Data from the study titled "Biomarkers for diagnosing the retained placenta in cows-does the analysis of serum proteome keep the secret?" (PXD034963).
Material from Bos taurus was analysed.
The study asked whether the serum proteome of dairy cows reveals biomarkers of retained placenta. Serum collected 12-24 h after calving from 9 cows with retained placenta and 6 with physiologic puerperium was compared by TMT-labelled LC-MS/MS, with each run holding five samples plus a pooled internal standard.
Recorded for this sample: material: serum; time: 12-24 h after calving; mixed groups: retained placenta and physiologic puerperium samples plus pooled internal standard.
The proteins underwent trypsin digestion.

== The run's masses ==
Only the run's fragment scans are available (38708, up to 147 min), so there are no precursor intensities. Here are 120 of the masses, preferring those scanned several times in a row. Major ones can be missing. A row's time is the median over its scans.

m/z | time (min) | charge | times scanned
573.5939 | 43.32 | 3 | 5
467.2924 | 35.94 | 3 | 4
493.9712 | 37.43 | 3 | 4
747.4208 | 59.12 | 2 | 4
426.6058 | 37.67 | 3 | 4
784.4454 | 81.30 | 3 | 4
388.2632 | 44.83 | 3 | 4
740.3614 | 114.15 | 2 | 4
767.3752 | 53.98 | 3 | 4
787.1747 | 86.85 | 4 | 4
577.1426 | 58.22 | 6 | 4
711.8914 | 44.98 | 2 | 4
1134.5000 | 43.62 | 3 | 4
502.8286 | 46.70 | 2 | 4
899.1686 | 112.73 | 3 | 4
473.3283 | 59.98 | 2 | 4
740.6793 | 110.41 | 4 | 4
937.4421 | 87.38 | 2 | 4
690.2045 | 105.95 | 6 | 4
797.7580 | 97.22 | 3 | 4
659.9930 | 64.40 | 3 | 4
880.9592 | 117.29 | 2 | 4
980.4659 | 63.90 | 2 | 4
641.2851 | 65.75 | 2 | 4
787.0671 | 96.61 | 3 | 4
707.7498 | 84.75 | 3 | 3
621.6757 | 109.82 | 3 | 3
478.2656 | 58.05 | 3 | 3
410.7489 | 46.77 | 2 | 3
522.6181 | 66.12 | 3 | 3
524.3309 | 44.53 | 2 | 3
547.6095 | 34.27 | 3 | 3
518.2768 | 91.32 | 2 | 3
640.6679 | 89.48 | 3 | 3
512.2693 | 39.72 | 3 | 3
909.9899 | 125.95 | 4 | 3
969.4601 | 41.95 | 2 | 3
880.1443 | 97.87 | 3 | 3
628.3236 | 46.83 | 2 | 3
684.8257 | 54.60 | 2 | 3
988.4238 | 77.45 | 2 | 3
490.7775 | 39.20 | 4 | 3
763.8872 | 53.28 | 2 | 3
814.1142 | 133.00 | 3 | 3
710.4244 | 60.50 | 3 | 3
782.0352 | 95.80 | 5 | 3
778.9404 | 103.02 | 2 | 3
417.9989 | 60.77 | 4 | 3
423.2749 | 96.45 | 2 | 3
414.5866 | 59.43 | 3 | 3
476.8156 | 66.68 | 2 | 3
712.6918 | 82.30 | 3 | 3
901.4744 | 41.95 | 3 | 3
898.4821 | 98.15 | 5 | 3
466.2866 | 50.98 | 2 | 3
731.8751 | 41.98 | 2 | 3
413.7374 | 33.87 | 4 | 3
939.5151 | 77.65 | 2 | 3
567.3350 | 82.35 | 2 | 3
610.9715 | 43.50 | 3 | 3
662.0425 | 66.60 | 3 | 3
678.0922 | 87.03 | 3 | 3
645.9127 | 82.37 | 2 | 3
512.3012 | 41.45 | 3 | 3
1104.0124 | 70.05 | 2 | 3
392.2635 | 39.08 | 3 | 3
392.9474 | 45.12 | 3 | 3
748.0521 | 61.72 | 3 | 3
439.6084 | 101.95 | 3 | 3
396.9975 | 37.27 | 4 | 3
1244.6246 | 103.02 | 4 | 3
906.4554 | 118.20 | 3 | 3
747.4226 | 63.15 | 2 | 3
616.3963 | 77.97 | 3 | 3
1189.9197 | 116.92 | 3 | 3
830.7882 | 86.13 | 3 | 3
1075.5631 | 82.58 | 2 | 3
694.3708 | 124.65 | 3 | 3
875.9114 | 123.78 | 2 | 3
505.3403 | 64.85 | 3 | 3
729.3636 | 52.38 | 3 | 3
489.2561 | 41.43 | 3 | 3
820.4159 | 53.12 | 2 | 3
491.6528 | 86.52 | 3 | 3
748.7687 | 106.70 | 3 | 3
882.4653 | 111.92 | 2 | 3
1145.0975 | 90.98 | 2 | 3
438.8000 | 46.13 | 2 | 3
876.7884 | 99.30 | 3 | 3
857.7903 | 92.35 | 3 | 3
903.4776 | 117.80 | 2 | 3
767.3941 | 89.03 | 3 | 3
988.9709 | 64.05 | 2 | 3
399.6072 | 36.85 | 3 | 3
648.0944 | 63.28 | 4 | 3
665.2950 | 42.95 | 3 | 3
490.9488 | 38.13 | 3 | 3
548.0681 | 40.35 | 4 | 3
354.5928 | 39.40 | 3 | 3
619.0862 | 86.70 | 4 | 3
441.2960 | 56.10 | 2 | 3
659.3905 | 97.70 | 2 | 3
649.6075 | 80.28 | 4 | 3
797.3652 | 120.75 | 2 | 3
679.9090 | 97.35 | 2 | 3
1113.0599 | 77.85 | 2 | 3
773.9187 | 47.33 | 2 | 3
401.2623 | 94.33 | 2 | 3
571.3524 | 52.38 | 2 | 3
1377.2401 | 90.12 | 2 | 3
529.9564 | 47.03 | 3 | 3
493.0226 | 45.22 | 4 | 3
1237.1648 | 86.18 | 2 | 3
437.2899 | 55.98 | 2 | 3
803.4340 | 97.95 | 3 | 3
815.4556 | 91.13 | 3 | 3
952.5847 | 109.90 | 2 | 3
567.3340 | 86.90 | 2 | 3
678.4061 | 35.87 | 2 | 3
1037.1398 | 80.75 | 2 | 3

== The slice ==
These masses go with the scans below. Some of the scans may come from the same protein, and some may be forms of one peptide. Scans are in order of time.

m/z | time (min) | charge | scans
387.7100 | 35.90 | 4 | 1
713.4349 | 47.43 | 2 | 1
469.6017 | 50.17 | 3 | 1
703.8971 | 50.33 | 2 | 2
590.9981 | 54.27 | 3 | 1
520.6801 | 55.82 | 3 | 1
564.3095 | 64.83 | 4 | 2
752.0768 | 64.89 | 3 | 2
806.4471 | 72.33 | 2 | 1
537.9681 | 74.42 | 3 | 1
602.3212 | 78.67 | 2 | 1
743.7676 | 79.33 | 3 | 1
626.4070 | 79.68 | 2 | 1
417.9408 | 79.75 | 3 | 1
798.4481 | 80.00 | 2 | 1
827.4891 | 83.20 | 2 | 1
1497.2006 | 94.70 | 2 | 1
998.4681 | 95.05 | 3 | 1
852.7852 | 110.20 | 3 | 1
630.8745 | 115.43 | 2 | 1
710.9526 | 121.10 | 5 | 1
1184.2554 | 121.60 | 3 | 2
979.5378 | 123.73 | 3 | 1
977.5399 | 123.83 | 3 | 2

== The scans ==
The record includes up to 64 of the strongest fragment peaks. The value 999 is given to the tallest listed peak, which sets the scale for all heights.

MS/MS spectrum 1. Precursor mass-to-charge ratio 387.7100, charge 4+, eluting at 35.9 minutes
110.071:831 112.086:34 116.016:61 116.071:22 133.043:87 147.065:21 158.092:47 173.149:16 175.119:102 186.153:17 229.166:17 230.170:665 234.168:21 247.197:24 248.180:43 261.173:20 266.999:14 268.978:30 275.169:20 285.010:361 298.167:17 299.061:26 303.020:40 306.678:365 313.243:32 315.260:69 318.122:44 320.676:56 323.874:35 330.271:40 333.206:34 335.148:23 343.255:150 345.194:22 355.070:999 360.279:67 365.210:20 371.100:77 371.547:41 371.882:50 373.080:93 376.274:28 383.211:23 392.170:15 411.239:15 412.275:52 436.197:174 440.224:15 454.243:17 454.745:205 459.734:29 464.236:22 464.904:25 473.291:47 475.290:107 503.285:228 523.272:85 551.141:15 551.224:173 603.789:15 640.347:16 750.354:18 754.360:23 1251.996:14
Leading candidate: [+229.1629]-LC[+57.0215]HK[+229.1629]DTC[+57.0215]R (confident, 99%)
Protein: Complement C3 (C3, Q2UVX4)
What each peak is:
| m/z | ion |
|---|---|
| 110.071 | H immonium |
| 112.086 | R-NH3 immonium |
| 133.043 | C(cam) immonium |
| 158.092 | y1-NH3 |
| 175.119 | y1 |
| 230.170 | intact tag |
| 315.260 | a1 |
| 318.122 | y2-NH3 |
| 320.676 | b3²⁺ |
| 333.206 | b4³⁺ |
| 335.148 | y2 |
| 343.255 | b1 |
| 371.547 | b5³⁺ |
| 371.882 | b5³⁺ iso1 |
| 383.211 | p-H2O⁴⁺ |
| 436.197 | y3 |
| 454.745 | y5²⁺ |
| 475.290 | a2 |
| 503.285 | b2 |
| 523.272 | y6²⁺ |
| 551.224 | y4 |
| 640.347 | b3 |

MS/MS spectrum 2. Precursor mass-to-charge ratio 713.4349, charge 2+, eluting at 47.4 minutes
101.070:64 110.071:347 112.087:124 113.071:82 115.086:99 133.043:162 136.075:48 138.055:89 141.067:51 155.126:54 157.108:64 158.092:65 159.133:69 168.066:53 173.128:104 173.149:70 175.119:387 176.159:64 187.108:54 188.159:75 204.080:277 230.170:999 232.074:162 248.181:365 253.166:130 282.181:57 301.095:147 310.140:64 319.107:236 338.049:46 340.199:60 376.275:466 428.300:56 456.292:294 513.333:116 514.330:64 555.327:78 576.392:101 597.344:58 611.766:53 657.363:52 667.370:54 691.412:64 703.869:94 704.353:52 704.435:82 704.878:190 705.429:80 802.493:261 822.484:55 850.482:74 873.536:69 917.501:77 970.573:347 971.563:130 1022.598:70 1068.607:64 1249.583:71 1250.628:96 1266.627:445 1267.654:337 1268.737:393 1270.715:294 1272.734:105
Leading candidate: VSIRPAPETVK[+229.1629] (confident, 99%)
Protein: Complement C3 (C3, Q2UVX4)
What each peak is:
| m/z | ion |
|---|---|
| 112.087 | R-NH3 immonium |
| 187.108 | b2 |
| 230.170 | intact tag |
| 282.181 | b3-H2O |
| 376.275 | y1 |
| 428.300 | a4 |
| 456.292 | b4 |
| 555.327 | y8-NH3²⁺ |
| 576.392 | y3 |
| 704.435 | p-H2O²⁺ |
| 705.429 | y4 |
| 802.493 | y5 |
| 822.484 | a8 |
| 850.482 | b8 |
| 873.536 | y6 |
| 970.573 | y7 |

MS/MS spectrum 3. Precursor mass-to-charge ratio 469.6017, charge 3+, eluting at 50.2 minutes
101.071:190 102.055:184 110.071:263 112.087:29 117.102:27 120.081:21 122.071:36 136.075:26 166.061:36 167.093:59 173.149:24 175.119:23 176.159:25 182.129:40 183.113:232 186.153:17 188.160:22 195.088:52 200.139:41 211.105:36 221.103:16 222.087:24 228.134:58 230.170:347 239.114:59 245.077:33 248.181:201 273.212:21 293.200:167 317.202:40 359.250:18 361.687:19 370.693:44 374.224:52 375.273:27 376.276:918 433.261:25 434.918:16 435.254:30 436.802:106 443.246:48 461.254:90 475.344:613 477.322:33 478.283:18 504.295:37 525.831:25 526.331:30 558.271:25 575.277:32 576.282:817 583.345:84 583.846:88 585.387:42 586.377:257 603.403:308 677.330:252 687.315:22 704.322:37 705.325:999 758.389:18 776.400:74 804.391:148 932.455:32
Leading candidate: [+229.1629]-SGSDEVQVK[+229.1629] (confident, 99%)
Protein: Complement C3 (C3, Q2UVX4)
What each peak is:
| m/z | ion |
|---|---|
| 101.071 | Q immonium |
| 102.055 | E immonium |
| 200.139 | internal VQ-CO |
| 228.134 | internal VQ |
| 230.170 | intact tag |
| 245.077 | internal DE |
| 317.202 | b1 |
| 359.250 | y1-NH3 |
| 374.224 | b2 |
| 376.276 | y1 |
| 433.261 | a3 |
| 443.246 | b3-H2O |
| 461.254 | b3 |
| 475.344 | y2 |
| 558.271 | b4-H2O |
| 576.282 | b4 |
| 586.377 | y3-NH3 |
| 603.403 | y3 |
| 677.330 | a5 |
| 687.315 | b5-H2O |
| 705.325 | b5 |
| 776.400 | a6 |
| 804.391 | b6 |
| 932.455 | b7 |

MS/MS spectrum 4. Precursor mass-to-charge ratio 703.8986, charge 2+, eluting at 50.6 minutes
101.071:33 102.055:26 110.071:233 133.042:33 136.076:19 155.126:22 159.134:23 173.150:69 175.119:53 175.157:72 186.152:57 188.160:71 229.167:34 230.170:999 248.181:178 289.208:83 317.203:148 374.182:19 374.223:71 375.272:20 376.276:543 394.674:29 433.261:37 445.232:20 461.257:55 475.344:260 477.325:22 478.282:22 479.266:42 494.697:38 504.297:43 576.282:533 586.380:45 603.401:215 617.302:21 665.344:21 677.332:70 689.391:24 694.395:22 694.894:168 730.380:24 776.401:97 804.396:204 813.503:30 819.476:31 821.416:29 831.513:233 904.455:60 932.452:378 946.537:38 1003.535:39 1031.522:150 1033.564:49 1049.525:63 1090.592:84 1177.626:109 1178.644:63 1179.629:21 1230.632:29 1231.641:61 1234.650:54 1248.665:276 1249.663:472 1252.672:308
The same neutral mass as scan 3, in a different charge state and at about the same time. The peaks in common include scan 3's b2, b3, b4, b6, b7, y1, y2 and y3.
Leading candidate: [+229.1629]-SGSDEVQVK[+229.1629] (confident, 99%)
Protein: Complement C3 (C3, Q2UVX4)
What each peak is:
| m/z | ion |
|---|---|
| 101.071 | Q immonium |
| 102.055 | E immonium |
| 230.170 | intact tag |
| 289.208 | a1 |
| 317.203 | b1 |
| 374.223 | b2 |
| 376.276 | y1 |
| 433.261 | a3 |
| 461.257 | b3 |
| 475.344 | y2 |
| 576.282 | b4 |
| 586.380 | y3-NH3 |
| 603.401 | y3 |
| 694.894 | p-H2O²⁺ |
| 776.401 | a6 |
| 804.396 | b6 |
| 813.503 | y5-H2O |
| 831.513 | y5 |
| 904.455 | a7 |
| 932.452 | b7 |
| 946.537 | y6 |
| 1031.522 | b8 |
| 1033.564 | y7 |
| 1090.592 | y8 |

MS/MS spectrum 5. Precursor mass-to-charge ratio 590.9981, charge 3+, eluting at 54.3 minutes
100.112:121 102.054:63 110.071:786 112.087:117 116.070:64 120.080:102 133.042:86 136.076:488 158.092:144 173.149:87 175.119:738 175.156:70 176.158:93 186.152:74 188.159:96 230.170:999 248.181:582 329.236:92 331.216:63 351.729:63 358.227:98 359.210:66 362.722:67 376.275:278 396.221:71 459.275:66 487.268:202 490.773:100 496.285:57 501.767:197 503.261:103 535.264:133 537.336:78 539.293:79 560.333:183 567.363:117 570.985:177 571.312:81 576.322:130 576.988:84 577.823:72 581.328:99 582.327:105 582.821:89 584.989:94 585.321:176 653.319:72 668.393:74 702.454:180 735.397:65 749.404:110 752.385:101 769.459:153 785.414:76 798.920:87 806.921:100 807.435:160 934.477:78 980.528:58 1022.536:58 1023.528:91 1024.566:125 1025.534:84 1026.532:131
Leading candidate: [+229.1629]-K[+229.1629]DYDTTPPVVR + a sodium ion in place of a proton (+21.982 Da) (site open) (fairly confident, 90%)
Protein: Complement C3 (C3, Q2UVX4)
What each peak is:
| m/z | ion |
|---|---|
| 112.087 | R-NH3 immonium |
| 136.076 | Y immonium |
| 158.092 | y1-NH3 |
| 175.119 | y1 |
| 230.170 | intact tag |
| 351.729 | b2²⁺ |
| 501.767 | b4²⁺ |
| 535.264 | y9²⁺ |
| 567.363 | y5 |
| 584.989 | p-H2O³⁺ |
| 585.321 | p-NH3³⁺ |
| 702.454 | b2 |
| 749.404 | b9²⁺ |
| 769.459 | y7 |

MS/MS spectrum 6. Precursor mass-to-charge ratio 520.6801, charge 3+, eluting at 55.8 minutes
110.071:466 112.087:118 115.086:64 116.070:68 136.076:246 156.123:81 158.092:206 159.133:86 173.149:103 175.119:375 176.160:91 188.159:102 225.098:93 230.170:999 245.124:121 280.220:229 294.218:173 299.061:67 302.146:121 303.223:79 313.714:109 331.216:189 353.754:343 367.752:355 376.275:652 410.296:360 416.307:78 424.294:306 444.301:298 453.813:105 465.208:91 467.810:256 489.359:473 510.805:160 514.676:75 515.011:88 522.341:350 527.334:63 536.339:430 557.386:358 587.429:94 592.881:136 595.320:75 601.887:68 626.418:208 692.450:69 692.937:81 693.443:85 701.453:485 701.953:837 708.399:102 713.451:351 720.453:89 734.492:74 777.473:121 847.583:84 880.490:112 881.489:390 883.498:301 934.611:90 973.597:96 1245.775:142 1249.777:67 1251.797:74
Leading candidate: [+229.1629]-K[+229.1629]FISHIK[+229.1629] (confident, 99%)
Protein: Complement C3 (C3, Q2UVX4)
What each peak is:
| m/z | ion |
|---|---|
| 110.071 | H immonium |
| 230.170 | intact tag |
| 294.218 | b1²⁺ |
| 313.714 | y3²⁺ |
| 367.752 | b2²⁺ |
| 376.275 | y1 |
| 424.294 | b3²⁺ |
| 467.810 | b4²⁺ |
| 489.359 | y2 |
| 514.676 | p-H2O³⁺ |
| 515.011 | p-H2O³⁺ iso1 |
| 527.334 | b5-H2O²⁺ |
| 536.339 | b5²⁺ |
| 587.429 | b1 |
| 592.881 | b6²⁺ |
| 626.418 | y3 |
| 713.451 | y4 |
| 734.492 | b2 |
| 847.583 | b3 |
| 934.611 | b4 |
| 973.597 | y6 |

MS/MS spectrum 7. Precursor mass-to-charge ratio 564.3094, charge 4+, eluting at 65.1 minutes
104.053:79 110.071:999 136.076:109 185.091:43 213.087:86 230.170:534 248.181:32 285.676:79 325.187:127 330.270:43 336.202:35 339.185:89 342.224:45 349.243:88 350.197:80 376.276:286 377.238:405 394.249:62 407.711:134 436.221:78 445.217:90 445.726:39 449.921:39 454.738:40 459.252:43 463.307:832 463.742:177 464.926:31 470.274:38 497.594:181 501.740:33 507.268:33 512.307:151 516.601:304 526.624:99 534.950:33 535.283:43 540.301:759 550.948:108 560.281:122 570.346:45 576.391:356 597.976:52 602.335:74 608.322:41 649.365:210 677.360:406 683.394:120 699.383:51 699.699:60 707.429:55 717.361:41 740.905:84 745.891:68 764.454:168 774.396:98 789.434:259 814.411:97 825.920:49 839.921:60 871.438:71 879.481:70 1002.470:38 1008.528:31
Leading candidate: [+229.1629]-FYHPDK[+229.1629]EDGMLSK[+229.1629] (confident, 99%)
Protein: Complement C3 (C3, Q2UVX4)
What each peak is:
| m/z | ion |
|---|---|
| 104.053 | M immonium |
| 110.071 | H immonium |
| 136.076 | Y immonium |
| 185.091 | internal PD-CO |
| 213.087 | internal PD |
| 230.170 | intact tag |
| 339.185 | b3²⁺ |
| 349.243 | a1 |
| 376.276 | y1 |
| 377.238 | b1 |
| 436.221 | b5-H2O²⁺ |
| 459.252 | b7³⁺ |
| 463.307 | y2 |
| 497.594 | b8³⁺ |
| 512.307 | a2 |
| 516.601 | b9³⁺ |
| 526.624 | y10³⁺ |
| 540.301 | b2 |
| 560.281 | b10³⁺ |
| 570.346 | internal PDK[+229.1629] |
| 576.391 | y3 |
| 597.976 | b11³⁺ |
| 602.335 | internal DK[+229.1629]E |
| 649.365 | a3 |
| 677.360 | b3 |
| 683.394 | y8²⁺ |
| 699.383 | internal PDK[+229.1629]E |
| 707.429 | y4 |
| 717.361 | internal DK[+229.1629]ED |
| 740.905 | y9²⁺ |
| 745.891 | b8²⁺ |
| 764.454 | y5 |
| 774.396 | b9²⁺ |
| 789.434 | y10²⁺ |
| 814.411 | internal PDK[+229.1629]ED |
| 839.921 | b10²⁺ |
| 871.438 | internal PDK[+229.1629]EDG |
| 879.481 | y6 |
| 1008.528 | y7 |

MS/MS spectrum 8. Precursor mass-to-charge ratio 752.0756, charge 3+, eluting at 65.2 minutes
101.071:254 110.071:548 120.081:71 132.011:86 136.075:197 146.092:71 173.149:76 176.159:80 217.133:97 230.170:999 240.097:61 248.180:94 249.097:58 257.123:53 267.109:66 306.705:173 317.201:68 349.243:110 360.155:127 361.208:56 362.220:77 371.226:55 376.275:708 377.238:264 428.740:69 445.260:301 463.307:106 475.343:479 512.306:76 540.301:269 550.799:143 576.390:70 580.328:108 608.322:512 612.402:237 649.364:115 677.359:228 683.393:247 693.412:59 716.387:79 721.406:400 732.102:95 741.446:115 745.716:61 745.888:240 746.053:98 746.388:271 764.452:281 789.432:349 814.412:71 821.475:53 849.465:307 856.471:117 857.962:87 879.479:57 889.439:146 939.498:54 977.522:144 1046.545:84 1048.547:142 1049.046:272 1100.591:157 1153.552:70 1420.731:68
Same neutral mass as scan 7, at another charge and at about the same time. Shared peaks include scan 7's b8²⁺, y1, y2, y3, y5, y6, y8²⁺ and y10²⁺.
Leading candidate: [+229.1629]-FYHPDK[+229.1629]EDGMLSK[+229.1629] (confident, 99%)
Protein: Complement C3 (C3, Q2UVX4)
What each peak is:
| m/z | ion |
|---|---|
| 110.071 | H immonium |
| 120.081 | F immonium |
| 136.075 | Y immonium |
| 230.170 | intact tag |
| 349.243 | a1 |
| 376.275 | y1 |
| 377.238 | b1 |
| 463.307 | y2 |
| 512.306 | a2 |
| 540.301 | b2 |
| 576.390 | y3 |
| 649.364 | a3 |
| 677.359 | b3 |
| 683.393 | y8²⁺ |
| 745.888 | b8²⁺ |
| 746.388 | b8²⁺ iso1 |
| 764.452 | y5 |
| 789.432 | y10²⁺ |
| 814.412 | internal PDK[+229.1629]ED |
| 857.962 | y11²⁺ |
| 879.479 | y6 |
| 889.439 | b5 |
| 939.498 | y12²⁺ |

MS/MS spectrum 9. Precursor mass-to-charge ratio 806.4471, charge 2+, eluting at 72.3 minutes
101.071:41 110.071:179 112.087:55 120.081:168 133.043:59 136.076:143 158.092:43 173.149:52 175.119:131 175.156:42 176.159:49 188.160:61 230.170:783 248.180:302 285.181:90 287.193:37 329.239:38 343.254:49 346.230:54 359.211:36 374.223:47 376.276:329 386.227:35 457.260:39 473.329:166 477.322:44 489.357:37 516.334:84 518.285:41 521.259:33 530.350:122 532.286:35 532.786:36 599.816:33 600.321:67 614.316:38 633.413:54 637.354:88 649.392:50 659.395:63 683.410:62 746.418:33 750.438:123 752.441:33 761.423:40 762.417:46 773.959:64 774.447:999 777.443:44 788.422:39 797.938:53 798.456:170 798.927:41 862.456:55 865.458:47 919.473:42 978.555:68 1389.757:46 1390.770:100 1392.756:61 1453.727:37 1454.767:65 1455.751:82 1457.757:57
Leading candidate: [+229.1629]-GSM[+15.9949]ILDIC[+57.0215]TK[+229.1629] (confident, 99%)
Protein: Complement C3 (C3, Q2UVX4)
What each peak is:
| m/z | ion |
|---|---|
| 133.043 | C(cam) immonium |
| 230.170 | intact tag |
| 287.193 | b1 |
| 346.230 | a2 |
| 374.223 | b2 |
| 376.276 | y1 |
| 457.260 | b3-CH4SO |
| 477.322 | y2 |
| 521.259 | b3 |
| 637.354 | y3 |
| 750.438 | y4 |
| 774.447 | p-CH4SO²⁺ |
| 797.938 | p-NH3²⁺ |
| 798.456 | b6-CH4SO |
| 862.456 | b6 |
| 865.458 | y5 |
| 978.555 | y6 |

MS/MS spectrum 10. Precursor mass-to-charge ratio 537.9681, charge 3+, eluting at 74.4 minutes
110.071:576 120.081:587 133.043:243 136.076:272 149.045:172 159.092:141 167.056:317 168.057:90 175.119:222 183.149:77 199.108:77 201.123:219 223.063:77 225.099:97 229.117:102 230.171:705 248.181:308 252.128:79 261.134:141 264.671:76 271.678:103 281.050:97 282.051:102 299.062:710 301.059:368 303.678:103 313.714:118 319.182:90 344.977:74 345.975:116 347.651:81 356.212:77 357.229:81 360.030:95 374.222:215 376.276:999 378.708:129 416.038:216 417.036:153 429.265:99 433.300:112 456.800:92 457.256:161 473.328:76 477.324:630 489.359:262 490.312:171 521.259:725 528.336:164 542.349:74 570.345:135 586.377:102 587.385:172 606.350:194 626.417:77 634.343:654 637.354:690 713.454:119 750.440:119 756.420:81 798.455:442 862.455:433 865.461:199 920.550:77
The same neutral mass as scan 9, at another charge, but 2 min later. Recurring here: scan 9's b2, b3, b6, y1, y2, y3, y4 and y5.
Leading candidate: [+229.1629]-GSM[+15.9949]ILDIC[+57.0215]TK[+229.1629] (confident, 99%)
Protein: Complement C3 (C3, Q2UVX4)
What each peak is:
| m/z | ion |
|---|---|
| 133.043 | C(cam) immonium |
| 230.171 | intact tag |
| 319.182 | y3²⁺ |
| 356.212 | b2-H2O |
| 374.222 | b2 |
| 376.276 | y1 |
| 477.324 | y2 |
| 521.259 | b3 |
| 570.345 | b4-CH4SO |
| 606.350 | a4 |
| 634.343 | b4 |
| 637.354 | y3 |
| 750.440 | y4 |
| 798.455 | b6-CH4SO |
| 862.455 | b6 |
| 865.461 | y5 |

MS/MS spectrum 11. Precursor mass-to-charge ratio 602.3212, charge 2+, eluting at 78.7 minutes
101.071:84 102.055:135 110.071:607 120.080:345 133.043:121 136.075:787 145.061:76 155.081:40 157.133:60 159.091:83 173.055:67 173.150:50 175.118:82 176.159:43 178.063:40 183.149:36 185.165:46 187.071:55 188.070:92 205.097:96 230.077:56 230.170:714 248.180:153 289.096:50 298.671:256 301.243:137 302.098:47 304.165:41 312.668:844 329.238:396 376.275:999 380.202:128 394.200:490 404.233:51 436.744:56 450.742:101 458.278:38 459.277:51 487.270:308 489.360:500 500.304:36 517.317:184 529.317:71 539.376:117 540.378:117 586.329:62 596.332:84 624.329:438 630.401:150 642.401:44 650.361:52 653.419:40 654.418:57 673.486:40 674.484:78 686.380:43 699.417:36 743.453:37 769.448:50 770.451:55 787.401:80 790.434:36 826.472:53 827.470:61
Leading candidate: [+229.1629]-EGAHYLVW (fairly confident, 90%)
Protein: Complement C3 (C3, Q2UVX4)
What each peak is:
| m/z | ion |
|---|---|
| 102.055 | E immonium |
| 110.071 | H immonium |
| 136.075 | Y immonium |
| 159.091 | W immonium |
| 205.097 | y1 |
| 230.170 | intact tag |
| 304.165 | y2 |
| 312.668 | b4²⁺ |
| 394.200 | b5²⁺ |
| 450.742 | b6²⁺ |
| 459.277 | a3 |
| 487.270 | b3 |
| 596.332 | a4 |
| 624.329 | b4 |

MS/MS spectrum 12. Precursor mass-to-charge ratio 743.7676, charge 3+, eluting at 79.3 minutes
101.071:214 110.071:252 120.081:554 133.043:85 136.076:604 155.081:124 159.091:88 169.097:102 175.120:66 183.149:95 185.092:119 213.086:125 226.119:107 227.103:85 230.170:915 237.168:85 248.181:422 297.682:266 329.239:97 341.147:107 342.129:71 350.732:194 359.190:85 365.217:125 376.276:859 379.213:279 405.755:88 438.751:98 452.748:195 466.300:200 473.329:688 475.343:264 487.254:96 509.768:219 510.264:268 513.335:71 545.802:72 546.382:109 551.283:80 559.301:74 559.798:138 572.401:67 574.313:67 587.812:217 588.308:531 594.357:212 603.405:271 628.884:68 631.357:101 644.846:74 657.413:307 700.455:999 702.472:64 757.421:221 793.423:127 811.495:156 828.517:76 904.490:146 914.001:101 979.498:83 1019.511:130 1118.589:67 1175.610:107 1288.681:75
Leading candidate: [+229.1629]-VHQYFN[+0.9840]VGLIQPGAVK[+229.1629] (confident, 99%)
Protein: Complement C3 (C3, Q2UVX4)
What each peak is:
| m/z | ion |
|---|---|
| 101.071 | Q immonium |
| 110.071 | H immonium |
| 120.081 | F immonium |
| 136.076 | Y immonium |
| 155.081 | internal PG |
| 226.119 | internal QP |
| 230.170 | intact tag |
| 297.682 | b3²⁺ |
| 329.239 | b1 |
| 350.732 | y5²⁺ |
| 376.276 | y1 |
| 379.213 | b4²⁺ |
| 452.748 | b5²⁺ |
| 466.300 | b2 |
| 475.343 | y2 |
| 510.264 | b6²⁺ |
| 546.382 | y3 |
| 551.283 | b7-NH3²⁺ |
| 559.798 | b7²⁺ |
| 588.308 | b8²⁺ |
| 594.357 | b3 |
| 603.405 | y4 |
| 644.846 | b9²⁺ |
| 700.455 | y5 |
| 757.421 | b4 |
| 811.495 | y6-NH3 |
| 828.517 | y6 |
| 904.490 | b5 |
| 1019.511 | b6 |
| 1118.589 | b7 |
| 1175.610 | b8 |
| 1288.681 | b9 |

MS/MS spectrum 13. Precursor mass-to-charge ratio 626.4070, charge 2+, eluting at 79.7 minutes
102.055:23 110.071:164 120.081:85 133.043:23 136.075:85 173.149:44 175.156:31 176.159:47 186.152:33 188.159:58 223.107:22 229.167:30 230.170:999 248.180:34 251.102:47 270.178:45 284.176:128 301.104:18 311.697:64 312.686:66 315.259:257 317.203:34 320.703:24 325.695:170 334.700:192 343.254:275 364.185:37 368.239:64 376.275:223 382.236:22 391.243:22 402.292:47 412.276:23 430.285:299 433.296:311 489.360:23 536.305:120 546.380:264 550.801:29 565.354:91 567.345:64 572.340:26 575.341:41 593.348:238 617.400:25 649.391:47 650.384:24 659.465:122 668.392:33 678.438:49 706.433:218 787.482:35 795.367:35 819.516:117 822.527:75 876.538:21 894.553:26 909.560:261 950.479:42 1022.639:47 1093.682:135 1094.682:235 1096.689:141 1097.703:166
Leading candidate: [+229.1629]-ISYIIGK[+229.1629] (confident, 99%)
Protein: Complement C3 (C3, Q2UVX4)
What each peak is:
| m/z | ion |
|---|---|
| 136.075 | Y immonium |
| 223.107 | internal SY-CO |
| 230.170 | intact tag |
| 251.102 | internal SY |
| 315.259 | a1 |
| 343.254 | b1 |
| 364.185 | internal SYI |
| 376.275 | y1 |
| 402.292 | a2 |
| 412.276 | b2-H2O |
| 430.285 | b2 |
| 433.296 | y2 |
| 546.380 | y3 |
| 565.354 | a3 |
| 575.341 | b3-H2O |
| 593.348 | b3 |
| 617.400 | p-H2O²⁺ |
| 659.465 | y4 |
| 678.438 | a4 |
| 706.433 | b4 |
| 819.516 | b5 |
| 822.527 | y5 |
| 876.538 | b6 |
| 909.560 | y6 |
Probably co-isolated: [+229.1629]-SLHTLFGDELC[+57.0215]K[+229.1629], 3+, precursor 626.68. Ions: y2 536.305, b3 567.345, y3 649.391, b4 668.392, y6 950.479

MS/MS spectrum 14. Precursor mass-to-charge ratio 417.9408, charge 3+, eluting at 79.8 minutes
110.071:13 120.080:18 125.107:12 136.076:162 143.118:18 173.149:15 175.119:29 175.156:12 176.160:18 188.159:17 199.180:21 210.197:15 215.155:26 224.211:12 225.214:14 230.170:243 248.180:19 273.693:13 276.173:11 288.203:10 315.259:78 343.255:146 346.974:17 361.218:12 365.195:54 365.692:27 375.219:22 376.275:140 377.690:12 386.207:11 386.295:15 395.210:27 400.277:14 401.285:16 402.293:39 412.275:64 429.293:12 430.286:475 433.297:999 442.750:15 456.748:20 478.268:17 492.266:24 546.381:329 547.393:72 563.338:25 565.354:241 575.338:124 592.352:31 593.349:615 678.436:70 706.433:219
The same neutral mass as scan 13, at another charge and at about the same time. Recurring here: that scan's b1, b2, b3, b4, y1, y2 and y3.
Leading candidate: [+229.1629]-ISYIIGK[+229.1629] (confident, 99%)
Protein: Complement C3 (C3, Q2UVX4)
What each peak is:
| m/z | ion |
|---|---|
| 136.076 | Y immonium |
| 230.170 | intact tag |
| 273.693 | y3²⁺ |
| 315.259 | a1 |
| 343.255 | b1 |
| 376.275 | y1 |
| 402.293 | a2 |
| 412.275 | b2-H2O |
| 430.286 | b2 |
| 433.297 | y2 |
| 546.381 | y3 |
| 565.354 | a3 |
| 575.338 | b3-H2O |
| 593.349 | b3 |
| 678.436 | a4 |
| 706.433 | b4 |

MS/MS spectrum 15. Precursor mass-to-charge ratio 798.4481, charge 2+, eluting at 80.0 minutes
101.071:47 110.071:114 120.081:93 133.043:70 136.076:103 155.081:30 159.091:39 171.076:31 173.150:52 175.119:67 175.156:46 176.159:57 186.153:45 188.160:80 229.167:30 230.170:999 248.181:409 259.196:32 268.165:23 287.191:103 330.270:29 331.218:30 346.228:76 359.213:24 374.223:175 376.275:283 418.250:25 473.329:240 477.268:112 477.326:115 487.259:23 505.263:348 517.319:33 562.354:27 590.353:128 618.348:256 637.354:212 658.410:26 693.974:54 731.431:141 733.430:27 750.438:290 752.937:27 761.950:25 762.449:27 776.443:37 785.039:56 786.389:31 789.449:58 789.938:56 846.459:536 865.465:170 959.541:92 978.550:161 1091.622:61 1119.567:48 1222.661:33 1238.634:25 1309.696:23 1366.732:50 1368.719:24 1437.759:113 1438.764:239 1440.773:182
Against scan 9, this peptide measures about 16.00 Da lighter. Recurring here: that scan's b1, b2, y1, y2, y3, y4, y5 and y6. Moved by the same mass: scan 9's b3 to 505.263, b6 to 846.459.
Leading candidate: [+229.1629]-GSMILDIC[+57.0215]TK[+229.1629] (confident, 99%)
Protein: Complement C3 (C3, Q2UVX4)
What each peak is:
| m/z | ion |
|---|---|
| 133.043 | C(cam) immonium |
| 230.170 | intact tag |
| 259.196 | a1 |
| 287.191 | b1 |
| 346.228 | a2 |
| 374.223 | b2 |
| 376.275 | y1 |
| 477.268 | a3 |
| 477.326 | y2 |
| 505.263 | b3 |
| 590.353 | a4 |
| 618.348 | b4 |
| 637.354 | y3 |
| 731.431 | b5 |
| 750.438 | y4 |
| 789.449 | p-H2O²⁺ |
| 789.938 | p-NH3²⁺ |
| 846.459 | b6 |
| 865.465 | y5 |
| 959.541 | b7 |
| 978.550 | y6 |
| 1119.567 | b8 |
| 1222.661 | y8 |
| 1309.696 | y9 |

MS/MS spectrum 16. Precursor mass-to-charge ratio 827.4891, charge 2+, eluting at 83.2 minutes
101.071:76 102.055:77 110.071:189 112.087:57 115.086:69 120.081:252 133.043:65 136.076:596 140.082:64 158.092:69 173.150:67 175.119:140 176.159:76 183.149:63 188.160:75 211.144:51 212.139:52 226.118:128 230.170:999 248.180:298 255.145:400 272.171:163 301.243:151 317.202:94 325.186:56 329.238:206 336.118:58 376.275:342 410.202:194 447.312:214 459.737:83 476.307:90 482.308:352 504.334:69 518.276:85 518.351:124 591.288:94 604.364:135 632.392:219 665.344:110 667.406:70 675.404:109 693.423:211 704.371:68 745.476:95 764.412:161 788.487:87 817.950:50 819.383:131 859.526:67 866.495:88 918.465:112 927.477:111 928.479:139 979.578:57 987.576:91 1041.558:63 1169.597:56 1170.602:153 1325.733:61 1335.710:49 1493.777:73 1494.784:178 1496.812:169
Leading candidate: [+229.1629]-VFQALAQYQK[+229.1629] (confident, 99%)
Protein: Complement C3 (C3, Q2UVX4)
What each peak is:
| m/z | ion |
|---|---|
| 101.071 | Q immonium |
| 120.081 | F immonium |
| 136.076 | Y immonium |
| 230.170 | intact tag |
| 301.243 | a1 |
| 329.238 | b1 |
| 376.275 | y1 |
| 476.307 | b2 |
| 504.334 | y2 |
| 604.364 | b3 |
| 667.406 | y3 |
| 675.404 | b4 |
| 788.487 | b5 |
| 859.526 | b6 |
| 866.495 | y5 |
| 979.578 | y6 |
| 987.576 | b7 |
| 1325.733 | y9 |

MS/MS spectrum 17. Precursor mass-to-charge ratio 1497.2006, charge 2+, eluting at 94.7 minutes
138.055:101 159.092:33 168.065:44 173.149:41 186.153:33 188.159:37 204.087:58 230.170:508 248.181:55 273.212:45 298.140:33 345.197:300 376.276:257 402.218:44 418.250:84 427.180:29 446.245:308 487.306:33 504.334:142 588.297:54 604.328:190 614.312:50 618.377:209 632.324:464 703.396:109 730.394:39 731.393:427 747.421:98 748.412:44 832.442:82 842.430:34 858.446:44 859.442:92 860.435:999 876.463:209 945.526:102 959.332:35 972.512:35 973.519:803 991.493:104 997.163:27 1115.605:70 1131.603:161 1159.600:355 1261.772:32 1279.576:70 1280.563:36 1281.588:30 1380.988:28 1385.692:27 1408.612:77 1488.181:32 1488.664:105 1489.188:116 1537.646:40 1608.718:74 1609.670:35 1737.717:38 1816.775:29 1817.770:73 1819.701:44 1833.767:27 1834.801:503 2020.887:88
Leading candidate: [+229.1629]-DTWVELWPEAEEC[+57.0215]QDEENQK[+229.1629] (confident, 99%)
Protein: Complement C3 (C3, Q2UVX4)
What each peak is:
| m/z | ion |
|---|---|
| 159.092 | W immonium |
| 230.170 | intact tag |
| 298.140 | internal PEA |
| 345.197 | b1 |
| 376.276 | y1 |
| 418.250 | a2 |
| 427.180 | internal PEAE |
| 446.245 | b2 |
| 487.306 | y2-NH3 |
| 504.334 | y2 |
| 604.328 | a3 |
| 614.312 | b3-H2O |
| 618.377 | y3 |
| 632.324 | b3 |
| 703.396 | a4 |
| 730.394 | y4-NH3 |
| 731.393 | b4 |
| 747.421 | y4 |
| 832.442 | a5 |
| 842.430 | b5-H2O |
| 858.446 | y5-H2O |
| 859.442 | y5-NH3 |
| 860.435 | b5 |
| 876.463 | y5 |
| 945.526 | a6 |
| 973.519 | b6 |
| 991.493 | y6 |
| 1131.603 | a7 |
| 1159.600 | b7 |
| 1279.576 | y8 |
| 1385.692 | b9 |
| 1408.612 | y9 |
| 1488.181 | p-H2O²⁺ |
| 1816.775 | y13-H2O |
| 1817.770 | y13-NH3 |
| 1834.801 | y13 |
| 2020.887 | y14 |

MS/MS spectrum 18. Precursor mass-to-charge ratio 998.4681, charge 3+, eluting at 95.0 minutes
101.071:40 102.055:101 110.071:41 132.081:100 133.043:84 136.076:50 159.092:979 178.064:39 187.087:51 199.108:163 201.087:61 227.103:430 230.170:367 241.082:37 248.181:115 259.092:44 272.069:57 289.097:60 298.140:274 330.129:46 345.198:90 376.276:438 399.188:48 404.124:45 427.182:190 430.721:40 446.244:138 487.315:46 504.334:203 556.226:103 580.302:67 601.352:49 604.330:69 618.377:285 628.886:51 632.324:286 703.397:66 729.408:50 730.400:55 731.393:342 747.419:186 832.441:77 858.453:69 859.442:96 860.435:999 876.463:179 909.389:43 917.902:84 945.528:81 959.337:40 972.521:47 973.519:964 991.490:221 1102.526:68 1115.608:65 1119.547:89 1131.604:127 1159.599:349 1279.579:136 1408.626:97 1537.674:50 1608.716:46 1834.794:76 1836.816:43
Same neutral mass as scan 17, in a different charge state and at about the same time. Recurring here: scan 17's y2, y3, y4, y5, y6, y8, y9 and y13.
Leading candidate: [+229.1629]-DTWVELWPEAEEC[+57.0215]QDEENQK[+229.1629] (confident, 99%)
Protein: Complement C3 (C3, Q2UVX4)
What each peak is:
| m/z | ion |
|---|---|
| 101.071 | Q immonium |
| 102.055 | E immonium |
| 133.043 | C(cam) immonium |
| 159.092 | W immonium |
| 199.108 | internal PE-CO |
| 201.087 | internal EA |
| 227.103 | internal PE |
| 230.170 | intact tag |
| 241.082 | internal EE-H2O |
| 259.092 | internal EE |
| 289.097 | internal C[+57.0215]Q |
| 298.140 | internal PEA |
| 330.129 | internal EAE |
| 345.198 | b1 |
| 376.276 | y1 |
| 404.124 | internal C[+57.0215]QD |
| 427.182 | internal PEAE |
| 446.244 | b2 |
| 504.334 | y2 |
| 556.226 | internal PEAEE |
| 601.352 | y3-NH3 |
| 604.330 | a3 |
| 618.377 | y3 |
| 632.324 | b3 |
| 703.397 | a4 |
| 729.408 | y4-H2O |
| 730.400 | y4-NH3 |
| 731.393 | b4 |
| 747.419 | y4 |
| 832.441 | a5 |
| 858.453 | y5-H2O |
| 859.442 | y5-NH3 |
| 860.435 | b5 |
| 876.463 | y5 |
| 909.389 | y13-NH3²⁺ |
| 917.902 | y13²⁺ |
| 945.528 | a6 |
| 973.519 | b6 |
| 991.490 | y6 |
| 1102.526 | y7-NH3 |
| 1119.547 | y7 |
| 1131.604 | a7 |
| 1159.599 | b7 |
| 1279.579 | y8 |
| 1408.626 | y9 |
| 1537.674 | y10 |
| 1834.794 | y13 |

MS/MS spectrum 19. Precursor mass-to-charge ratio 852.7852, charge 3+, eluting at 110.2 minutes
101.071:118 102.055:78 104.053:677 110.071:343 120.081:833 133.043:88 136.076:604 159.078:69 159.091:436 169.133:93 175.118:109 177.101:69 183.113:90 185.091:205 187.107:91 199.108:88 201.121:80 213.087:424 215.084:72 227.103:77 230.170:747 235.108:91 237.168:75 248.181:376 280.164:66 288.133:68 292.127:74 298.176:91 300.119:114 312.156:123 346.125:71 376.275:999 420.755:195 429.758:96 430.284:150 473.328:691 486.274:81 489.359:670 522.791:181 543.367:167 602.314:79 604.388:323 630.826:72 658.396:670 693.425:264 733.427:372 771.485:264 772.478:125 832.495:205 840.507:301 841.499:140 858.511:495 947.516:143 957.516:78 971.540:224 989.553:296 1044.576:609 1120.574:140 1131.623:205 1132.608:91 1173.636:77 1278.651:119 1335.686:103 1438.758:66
Leading candidate: [+229.1629]-SILDISMMTGFSPDVEDLK[+229.1629] (confident, 99%)
Protein: Complement C3 (C3, Q2UVX4)
What each peak is:
| m/z | ion |
|---|---|
| 102.055 | E immonium |
| 104.053 | M immonium |
| 120.081 | F immonium |
| 183.113 | internal IS-H2O |
| 185.091 | internal SP |
| 201.121 | internal IS |
| 213.087 | internal PD |
| 230.170 | intact tag |
| 235.108 | internal FS |
| 292.127 | internal GFS |
| 300.119 | internal SPD |
| 312.156 | internal PDV |
| 376.275 | y1 |
| 430.284 | b2 |
| 489.359 | y2 |
| 522.791 | y7²⁺ |
| 543.367 | b3 |
| 604.388 | y3 |
| 630.826 | y9-H2O²⁺ |
| 658.396 | b4 |
| 733.427 | y4 |
| 771.485 | b5 |
| 832.495 | y5 |
| 840.507 | b6-H2O |
| 858.511 | b6 |
| 947.516 | y6 |
| 971.540 | b7-H2O |
| 989.553 | b7 |
| 1044.576 | y7 |
| 1278.651 | b10 |
| 1335.686 | y10 |

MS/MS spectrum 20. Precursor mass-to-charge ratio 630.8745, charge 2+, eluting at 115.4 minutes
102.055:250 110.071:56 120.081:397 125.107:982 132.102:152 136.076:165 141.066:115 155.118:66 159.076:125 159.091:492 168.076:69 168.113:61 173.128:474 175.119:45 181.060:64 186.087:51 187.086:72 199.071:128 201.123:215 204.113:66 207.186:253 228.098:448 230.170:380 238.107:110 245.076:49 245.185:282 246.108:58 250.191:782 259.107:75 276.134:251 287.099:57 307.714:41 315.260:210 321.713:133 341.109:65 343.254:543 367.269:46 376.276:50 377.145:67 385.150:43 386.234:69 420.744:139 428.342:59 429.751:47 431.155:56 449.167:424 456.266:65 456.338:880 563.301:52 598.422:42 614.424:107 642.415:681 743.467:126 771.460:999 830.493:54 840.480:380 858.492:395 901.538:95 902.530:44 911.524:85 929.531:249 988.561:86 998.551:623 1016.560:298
Leading candidate: [+229.1629]-ILWESASLL (confident, 99%)
Protein: Complement C3 (C3, Q2UVX4)
What each peak is:
| m/z | ion |
|---|---|
| 102.055 | E immonium |
| 132.102 | y1 |
| 141.066 | internal SA-H2O |
| 159.076 | internal SA |
| 159.091 | W immonium |
| 173.128 | internal SL-CO |
| 201.123 | internal SL |
| 228.098 | internal SAS-H2O |
| 230.170 | intact tag |
| 245.185 | y2 |
| 246.108 | internal SAS |
| 315.260 | a1 |
| 343.254 | b1 |
| 428.342 | a2 |
| 456.338 | b2 |
| 614.424 | a3 |
| 642.415 | b3 |
| 743.467 | a4 |
| 771.460 | b4 |
| 830.493 | a5 |
| 840.480 | b5-H2O |
| 858.492 | b5 |
| 901.538 | a6 |
| 911.524 | b6-H2O |
| 929.531 | b6 |
| 988.561 | a7 |
| 998.551 | b7-H2O |
| 1016.560 | b7 |

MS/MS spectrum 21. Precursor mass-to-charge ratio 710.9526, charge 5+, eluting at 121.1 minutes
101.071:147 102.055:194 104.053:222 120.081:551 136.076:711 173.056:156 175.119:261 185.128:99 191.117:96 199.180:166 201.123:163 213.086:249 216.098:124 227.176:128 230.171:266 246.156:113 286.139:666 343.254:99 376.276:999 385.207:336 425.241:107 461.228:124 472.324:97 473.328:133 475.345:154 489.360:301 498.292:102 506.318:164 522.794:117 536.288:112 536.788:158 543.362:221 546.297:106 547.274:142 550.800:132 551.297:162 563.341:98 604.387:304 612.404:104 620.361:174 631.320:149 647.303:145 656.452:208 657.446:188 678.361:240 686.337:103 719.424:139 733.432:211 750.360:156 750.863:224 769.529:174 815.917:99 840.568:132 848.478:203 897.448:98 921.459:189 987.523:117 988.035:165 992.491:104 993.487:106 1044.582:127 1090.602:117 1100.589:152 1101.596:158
Compared with scan 19, the neutral mass is about 994.39 Da heavier. Recurring here: scan 19's y1, y2, y3, y4, y7 and y7²⁺.
Leading candidate: [+229.1629]-YLGDQDATMSILDISMMTGFSPDVEDLK[+229.1629] (fairly confident, 90%)
Protein: Complement C3 (C3, Q2UVX4)
What each peak is:
| m/z | ion |
|---|---|
| 101.071 | Q immonium |
| 102.055 | E immonium |
| 104.053 | M immonium |
| 120.081 | F immonium |
| 136.076 | Y immonium |
| 230.171 | intact tag |
| 286.139 | internal LGD |
| 376.276 | y1 |
| 489.360 | y2 |
| 506.318 | b2 |
| 522.794 | y7²⁺ |
| 563.341 | b3 |
| 604.387 | y3 |
| 678.361 | b4 |
| 733.432 | y4 |
| 921.459 | b6 |
| 992.491 | b7 |
| 993.487 | b7 iso1 |
| 1044.582 | y7 |

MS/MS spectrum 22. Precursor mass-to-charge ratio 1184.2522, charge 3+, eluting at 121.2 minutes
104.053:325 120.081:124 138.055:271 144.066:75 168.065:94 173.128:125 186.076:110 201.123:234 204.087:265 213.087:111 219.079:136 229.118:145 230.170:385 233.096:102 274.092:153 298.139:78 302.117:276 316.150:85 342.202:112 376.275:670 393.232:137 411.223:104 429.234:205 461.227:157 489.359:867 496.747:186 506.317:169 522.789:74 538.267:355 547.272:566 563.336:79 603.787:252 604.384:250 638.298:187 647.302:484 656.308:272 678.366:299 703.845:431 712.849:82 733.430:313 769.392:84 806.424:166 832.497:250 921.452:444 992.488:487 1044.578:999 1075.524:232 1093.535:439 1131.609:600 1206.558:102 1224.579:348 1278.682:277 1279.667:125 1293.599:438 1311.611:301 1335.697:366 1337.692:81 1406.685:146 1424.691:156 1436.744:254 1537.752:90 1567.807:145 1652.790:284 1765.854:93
The same neutral mass as scan 21, at another charge and at about the same time. Shared peaks include that scan's b6, b7, y1, y2, y3, y4, y7 and y7²⁺.
Leading candidate: [+229.1629]-YLGDQDATMSILDISMMTGFSPDVEDLK[+229.1629] (confident, 99%)
Protein: Complement C3 (C3, Q2UVX4)
What each peak is:
| m/z | ion |
|---|---|
| 104.053 | M immonium |
| 120.081 | F immonium |
| 173.128 | internal SI-CO |
| 201.123 | internal SI |
| 213.087 | internal PD |
| 219.079 | internal MS |
| 229.118 | internal LD |
| 230.170 | intact tag |
| 233.096 | internal TM |
| 298.139 | internal DIS-H2O |
| 316.150 | internal DIS |
| 342.202 | internal ILD |
| 376.275 | y1 |
| 393.232 | b1 |
| 429.234 | internal SILD |
| 489.359 | y2 |
| 506.317 | b2 |
| 522.789 | y7²⁺ |
| 563.336 | b3 |
| 604.384 | y3 |
| 678.366 | b4 |
| 733.430 | y4 |
| 806.424 | b5 |
| 832.497 | y5 |
| 921.452 | b6 |
| 992.488 | b7 |
| 1044.578 | y7 |
| 1075.524 | b8-H2O |
| 1093.535 | b8 |
| 1131.609 | y8 |
| 1206.558 | b9-H2O |
| 1224.579 | b9 |
| 1278.682 | y9 |
| 1293.599 | b10-H2O |
| 1311.611 | b10 |
| 1335.697 | y10 |
| 1406.685 | b11-H2O |
| 1424.691 | b11 |
| 1436.744 | y11 |
| 1652.790 | b13 |

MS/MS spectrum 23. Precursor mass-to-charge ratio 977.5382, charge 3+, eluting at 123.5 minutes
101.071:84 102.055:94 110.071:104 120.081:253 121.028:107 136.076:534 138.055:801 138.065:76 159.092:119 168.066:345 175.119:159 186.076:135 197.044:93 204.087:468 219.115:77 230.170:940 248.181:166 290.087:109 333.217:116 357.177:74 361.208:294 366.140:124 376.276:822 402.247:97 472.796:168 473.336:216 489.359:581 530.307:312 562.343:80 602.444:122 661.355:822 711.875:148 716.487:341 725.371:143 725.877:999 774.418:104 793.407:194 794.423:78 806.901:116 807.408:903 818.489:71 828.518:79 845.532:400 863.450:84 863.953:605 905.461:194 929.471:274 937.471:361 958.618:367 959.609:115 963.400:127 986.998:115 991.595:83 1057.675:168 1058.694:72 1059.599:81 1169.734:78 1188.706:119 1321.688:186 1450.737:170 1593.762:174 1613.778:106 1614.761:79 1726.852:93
Leading candidate: [+229.1629]-K[+229.1629]LEDDFDEYIM[+15.9949]VIENIIK[+229.1629] (confident, 99%)
Protein: Complement C3 (C3, Q2UVX4)
What each peak is:
| m/z | ion |
|---|---|
| 102.055 | E immonium |
| 120.081 | F immonium |
| 136.076 | Y immonium |
| 230.170 | intact tag |
| 357.177 | internal IEN |
| 376.276 | y1 |
| 472.796 | b4²⁺ |
| 489.359 | y2 |
| 530.307 | b5²⁺ |
| 602.444 | y3 |
| 661.355 | b7²⁺ |
| 716.487 | y4 |
| 725.877 | b8²⁺ |
| 807.408 | b9²⁺ |
| 828.518 | y5-NH3 |
| 845.532 | y5 |
| 863.953 | b10²⁺ |
| 937.471 | b11²⁺ |
| 958.618 | y6 |
| 986.998 | b12²⁺ |
| 1057.675 | y7 |
| 1059.599 | b5 |
| 1321.688 | b7 |
| 1450.737 | b8 |

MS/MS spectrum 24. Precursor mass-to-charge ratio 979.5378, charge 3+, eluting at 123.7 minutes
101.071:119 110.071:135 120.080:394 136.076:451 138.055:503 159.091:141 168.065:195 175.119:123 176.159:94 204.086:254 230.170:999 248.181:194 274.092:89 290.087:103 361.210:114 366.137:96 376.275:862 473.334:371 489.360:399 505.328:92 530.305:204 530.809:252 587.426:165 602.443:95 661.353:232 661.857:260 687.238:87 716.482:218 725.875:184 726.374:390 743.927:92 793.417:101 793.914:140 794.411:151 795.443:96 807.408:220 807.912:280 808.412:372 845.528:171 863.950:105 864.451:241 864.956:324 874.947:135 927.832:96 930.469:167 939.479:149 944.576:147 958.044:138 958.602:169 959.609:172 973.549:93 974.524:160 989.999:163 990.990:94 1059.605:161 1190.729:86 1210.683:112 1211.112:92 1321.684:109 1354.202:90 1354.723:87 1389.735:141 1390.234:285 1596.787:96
Leading candidate: no peptide assigned

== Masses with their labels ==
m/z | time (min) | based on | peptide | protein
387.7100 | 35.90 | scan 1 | [+229.1629]-LC[+57.0215]HK[+229.1629]DTC[+57.0215]R | C3
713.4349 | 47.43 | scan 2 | VSIRPAPETVK[+229.1629] | C3
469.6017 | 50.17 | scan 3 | [+229.1629]-SGSDEVQVK[+229.1629] | C3
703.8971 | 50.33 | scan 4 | [+229.1629]-SGSDEVQVK[+229.1629] | C3
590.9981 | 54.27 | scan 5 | [+229.1629]-K[+229.1629]DYDTTPPVVR and a sodium ion in place of a proton (+21.982 Da), position not fixed by the fragments | C3
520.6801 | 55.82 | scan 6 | [+229.1629]-K[+229.1629]FISHIK[+229.1629] | C3
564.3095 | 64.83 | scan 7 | [+229.1629]-FYHPDK[+229.1629]EDGMLSK[+229.1629] | C3
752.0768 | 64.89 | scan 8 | [+229.1629]-FYHPDK[+229.1629]EDGMLSK[+229.1629] | C3
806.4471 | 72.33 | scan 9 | [+229.1629]-GSM[+15.9949]ILDIC[+57.0215]TK[+229.1629] | C3
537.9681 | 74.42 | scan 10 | [+229.1629]-GSM[+15.9949]ILDIC[+57.0215]TK[+229.1629] | C3
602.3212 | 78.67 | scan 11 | [+229.1629]-EGAHYLVW | C3
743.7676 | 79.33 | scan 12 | [+229.1629]-VHQYFN[+0.9840]VGLIQPGAVK[+229.1629] | C3
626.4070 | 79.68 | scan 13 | [+229.1629]-ISYIIGK[+229.1629] | C3
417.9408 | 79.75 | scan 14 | [+229.1629]-ISYIIGK[+229.1629] | C3
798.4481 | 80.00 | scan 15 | [+229.1629]-GSMILDIC[+57.0215]TK[+229.1629] | C3
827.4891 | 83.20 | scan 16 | [+229.1629]-VFQALAQYQK[+229.1629] | C3
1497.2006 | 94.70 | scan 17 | [+229.1629]-DTWVELWPEAEEC[+57.0215]QDEENQK[+229.1629] | C3
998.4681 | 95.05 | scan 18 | [+229.1629]-DTWVELWPEAEEC[+57.0215]QDEENQK[+229.1629] | C3
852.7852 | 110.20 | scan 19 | [+229.1629]-SILDISMMTGFSPDVEDLK[+229.1629] | C3
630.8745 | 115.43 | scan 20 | [+229.1629]-ILWESASLL | C3
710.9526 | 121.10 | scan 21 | [+229.1629]-YLGDQDATMSILDISMMTGFSPDVEDLK[+229.1629] | C3
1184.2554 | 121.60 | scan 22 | [+229.1629]-YLGDQDATMSILDISMMTGFSPDVEDLK[+229.1629] | C3
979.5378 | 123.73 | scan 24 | unknown | -
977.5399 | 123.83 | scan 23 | [+229.1629]-K[+229.1629]LEDDFDEYIM[+15.9949]VIENIIK[+229.1629] | C3

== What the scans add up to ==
- Scans 1, 2, 3, 4, 5, 6, 7, 8, 9, 10, 11, 12, 13, 14, 15, 16, 17, 18, 19, 20, 21, 22 and 23: 16 peptides of Complement C3 (C3, Q2UVX4). These scans cover residues 1243-1253, 1274-1283, 1310-1318, 1364-1374, 1381-1418, 1461-1476, 1490-1510, 1551-1577, 1581-1587, 1596-1603 and 1616-1642 of its 1661 residues.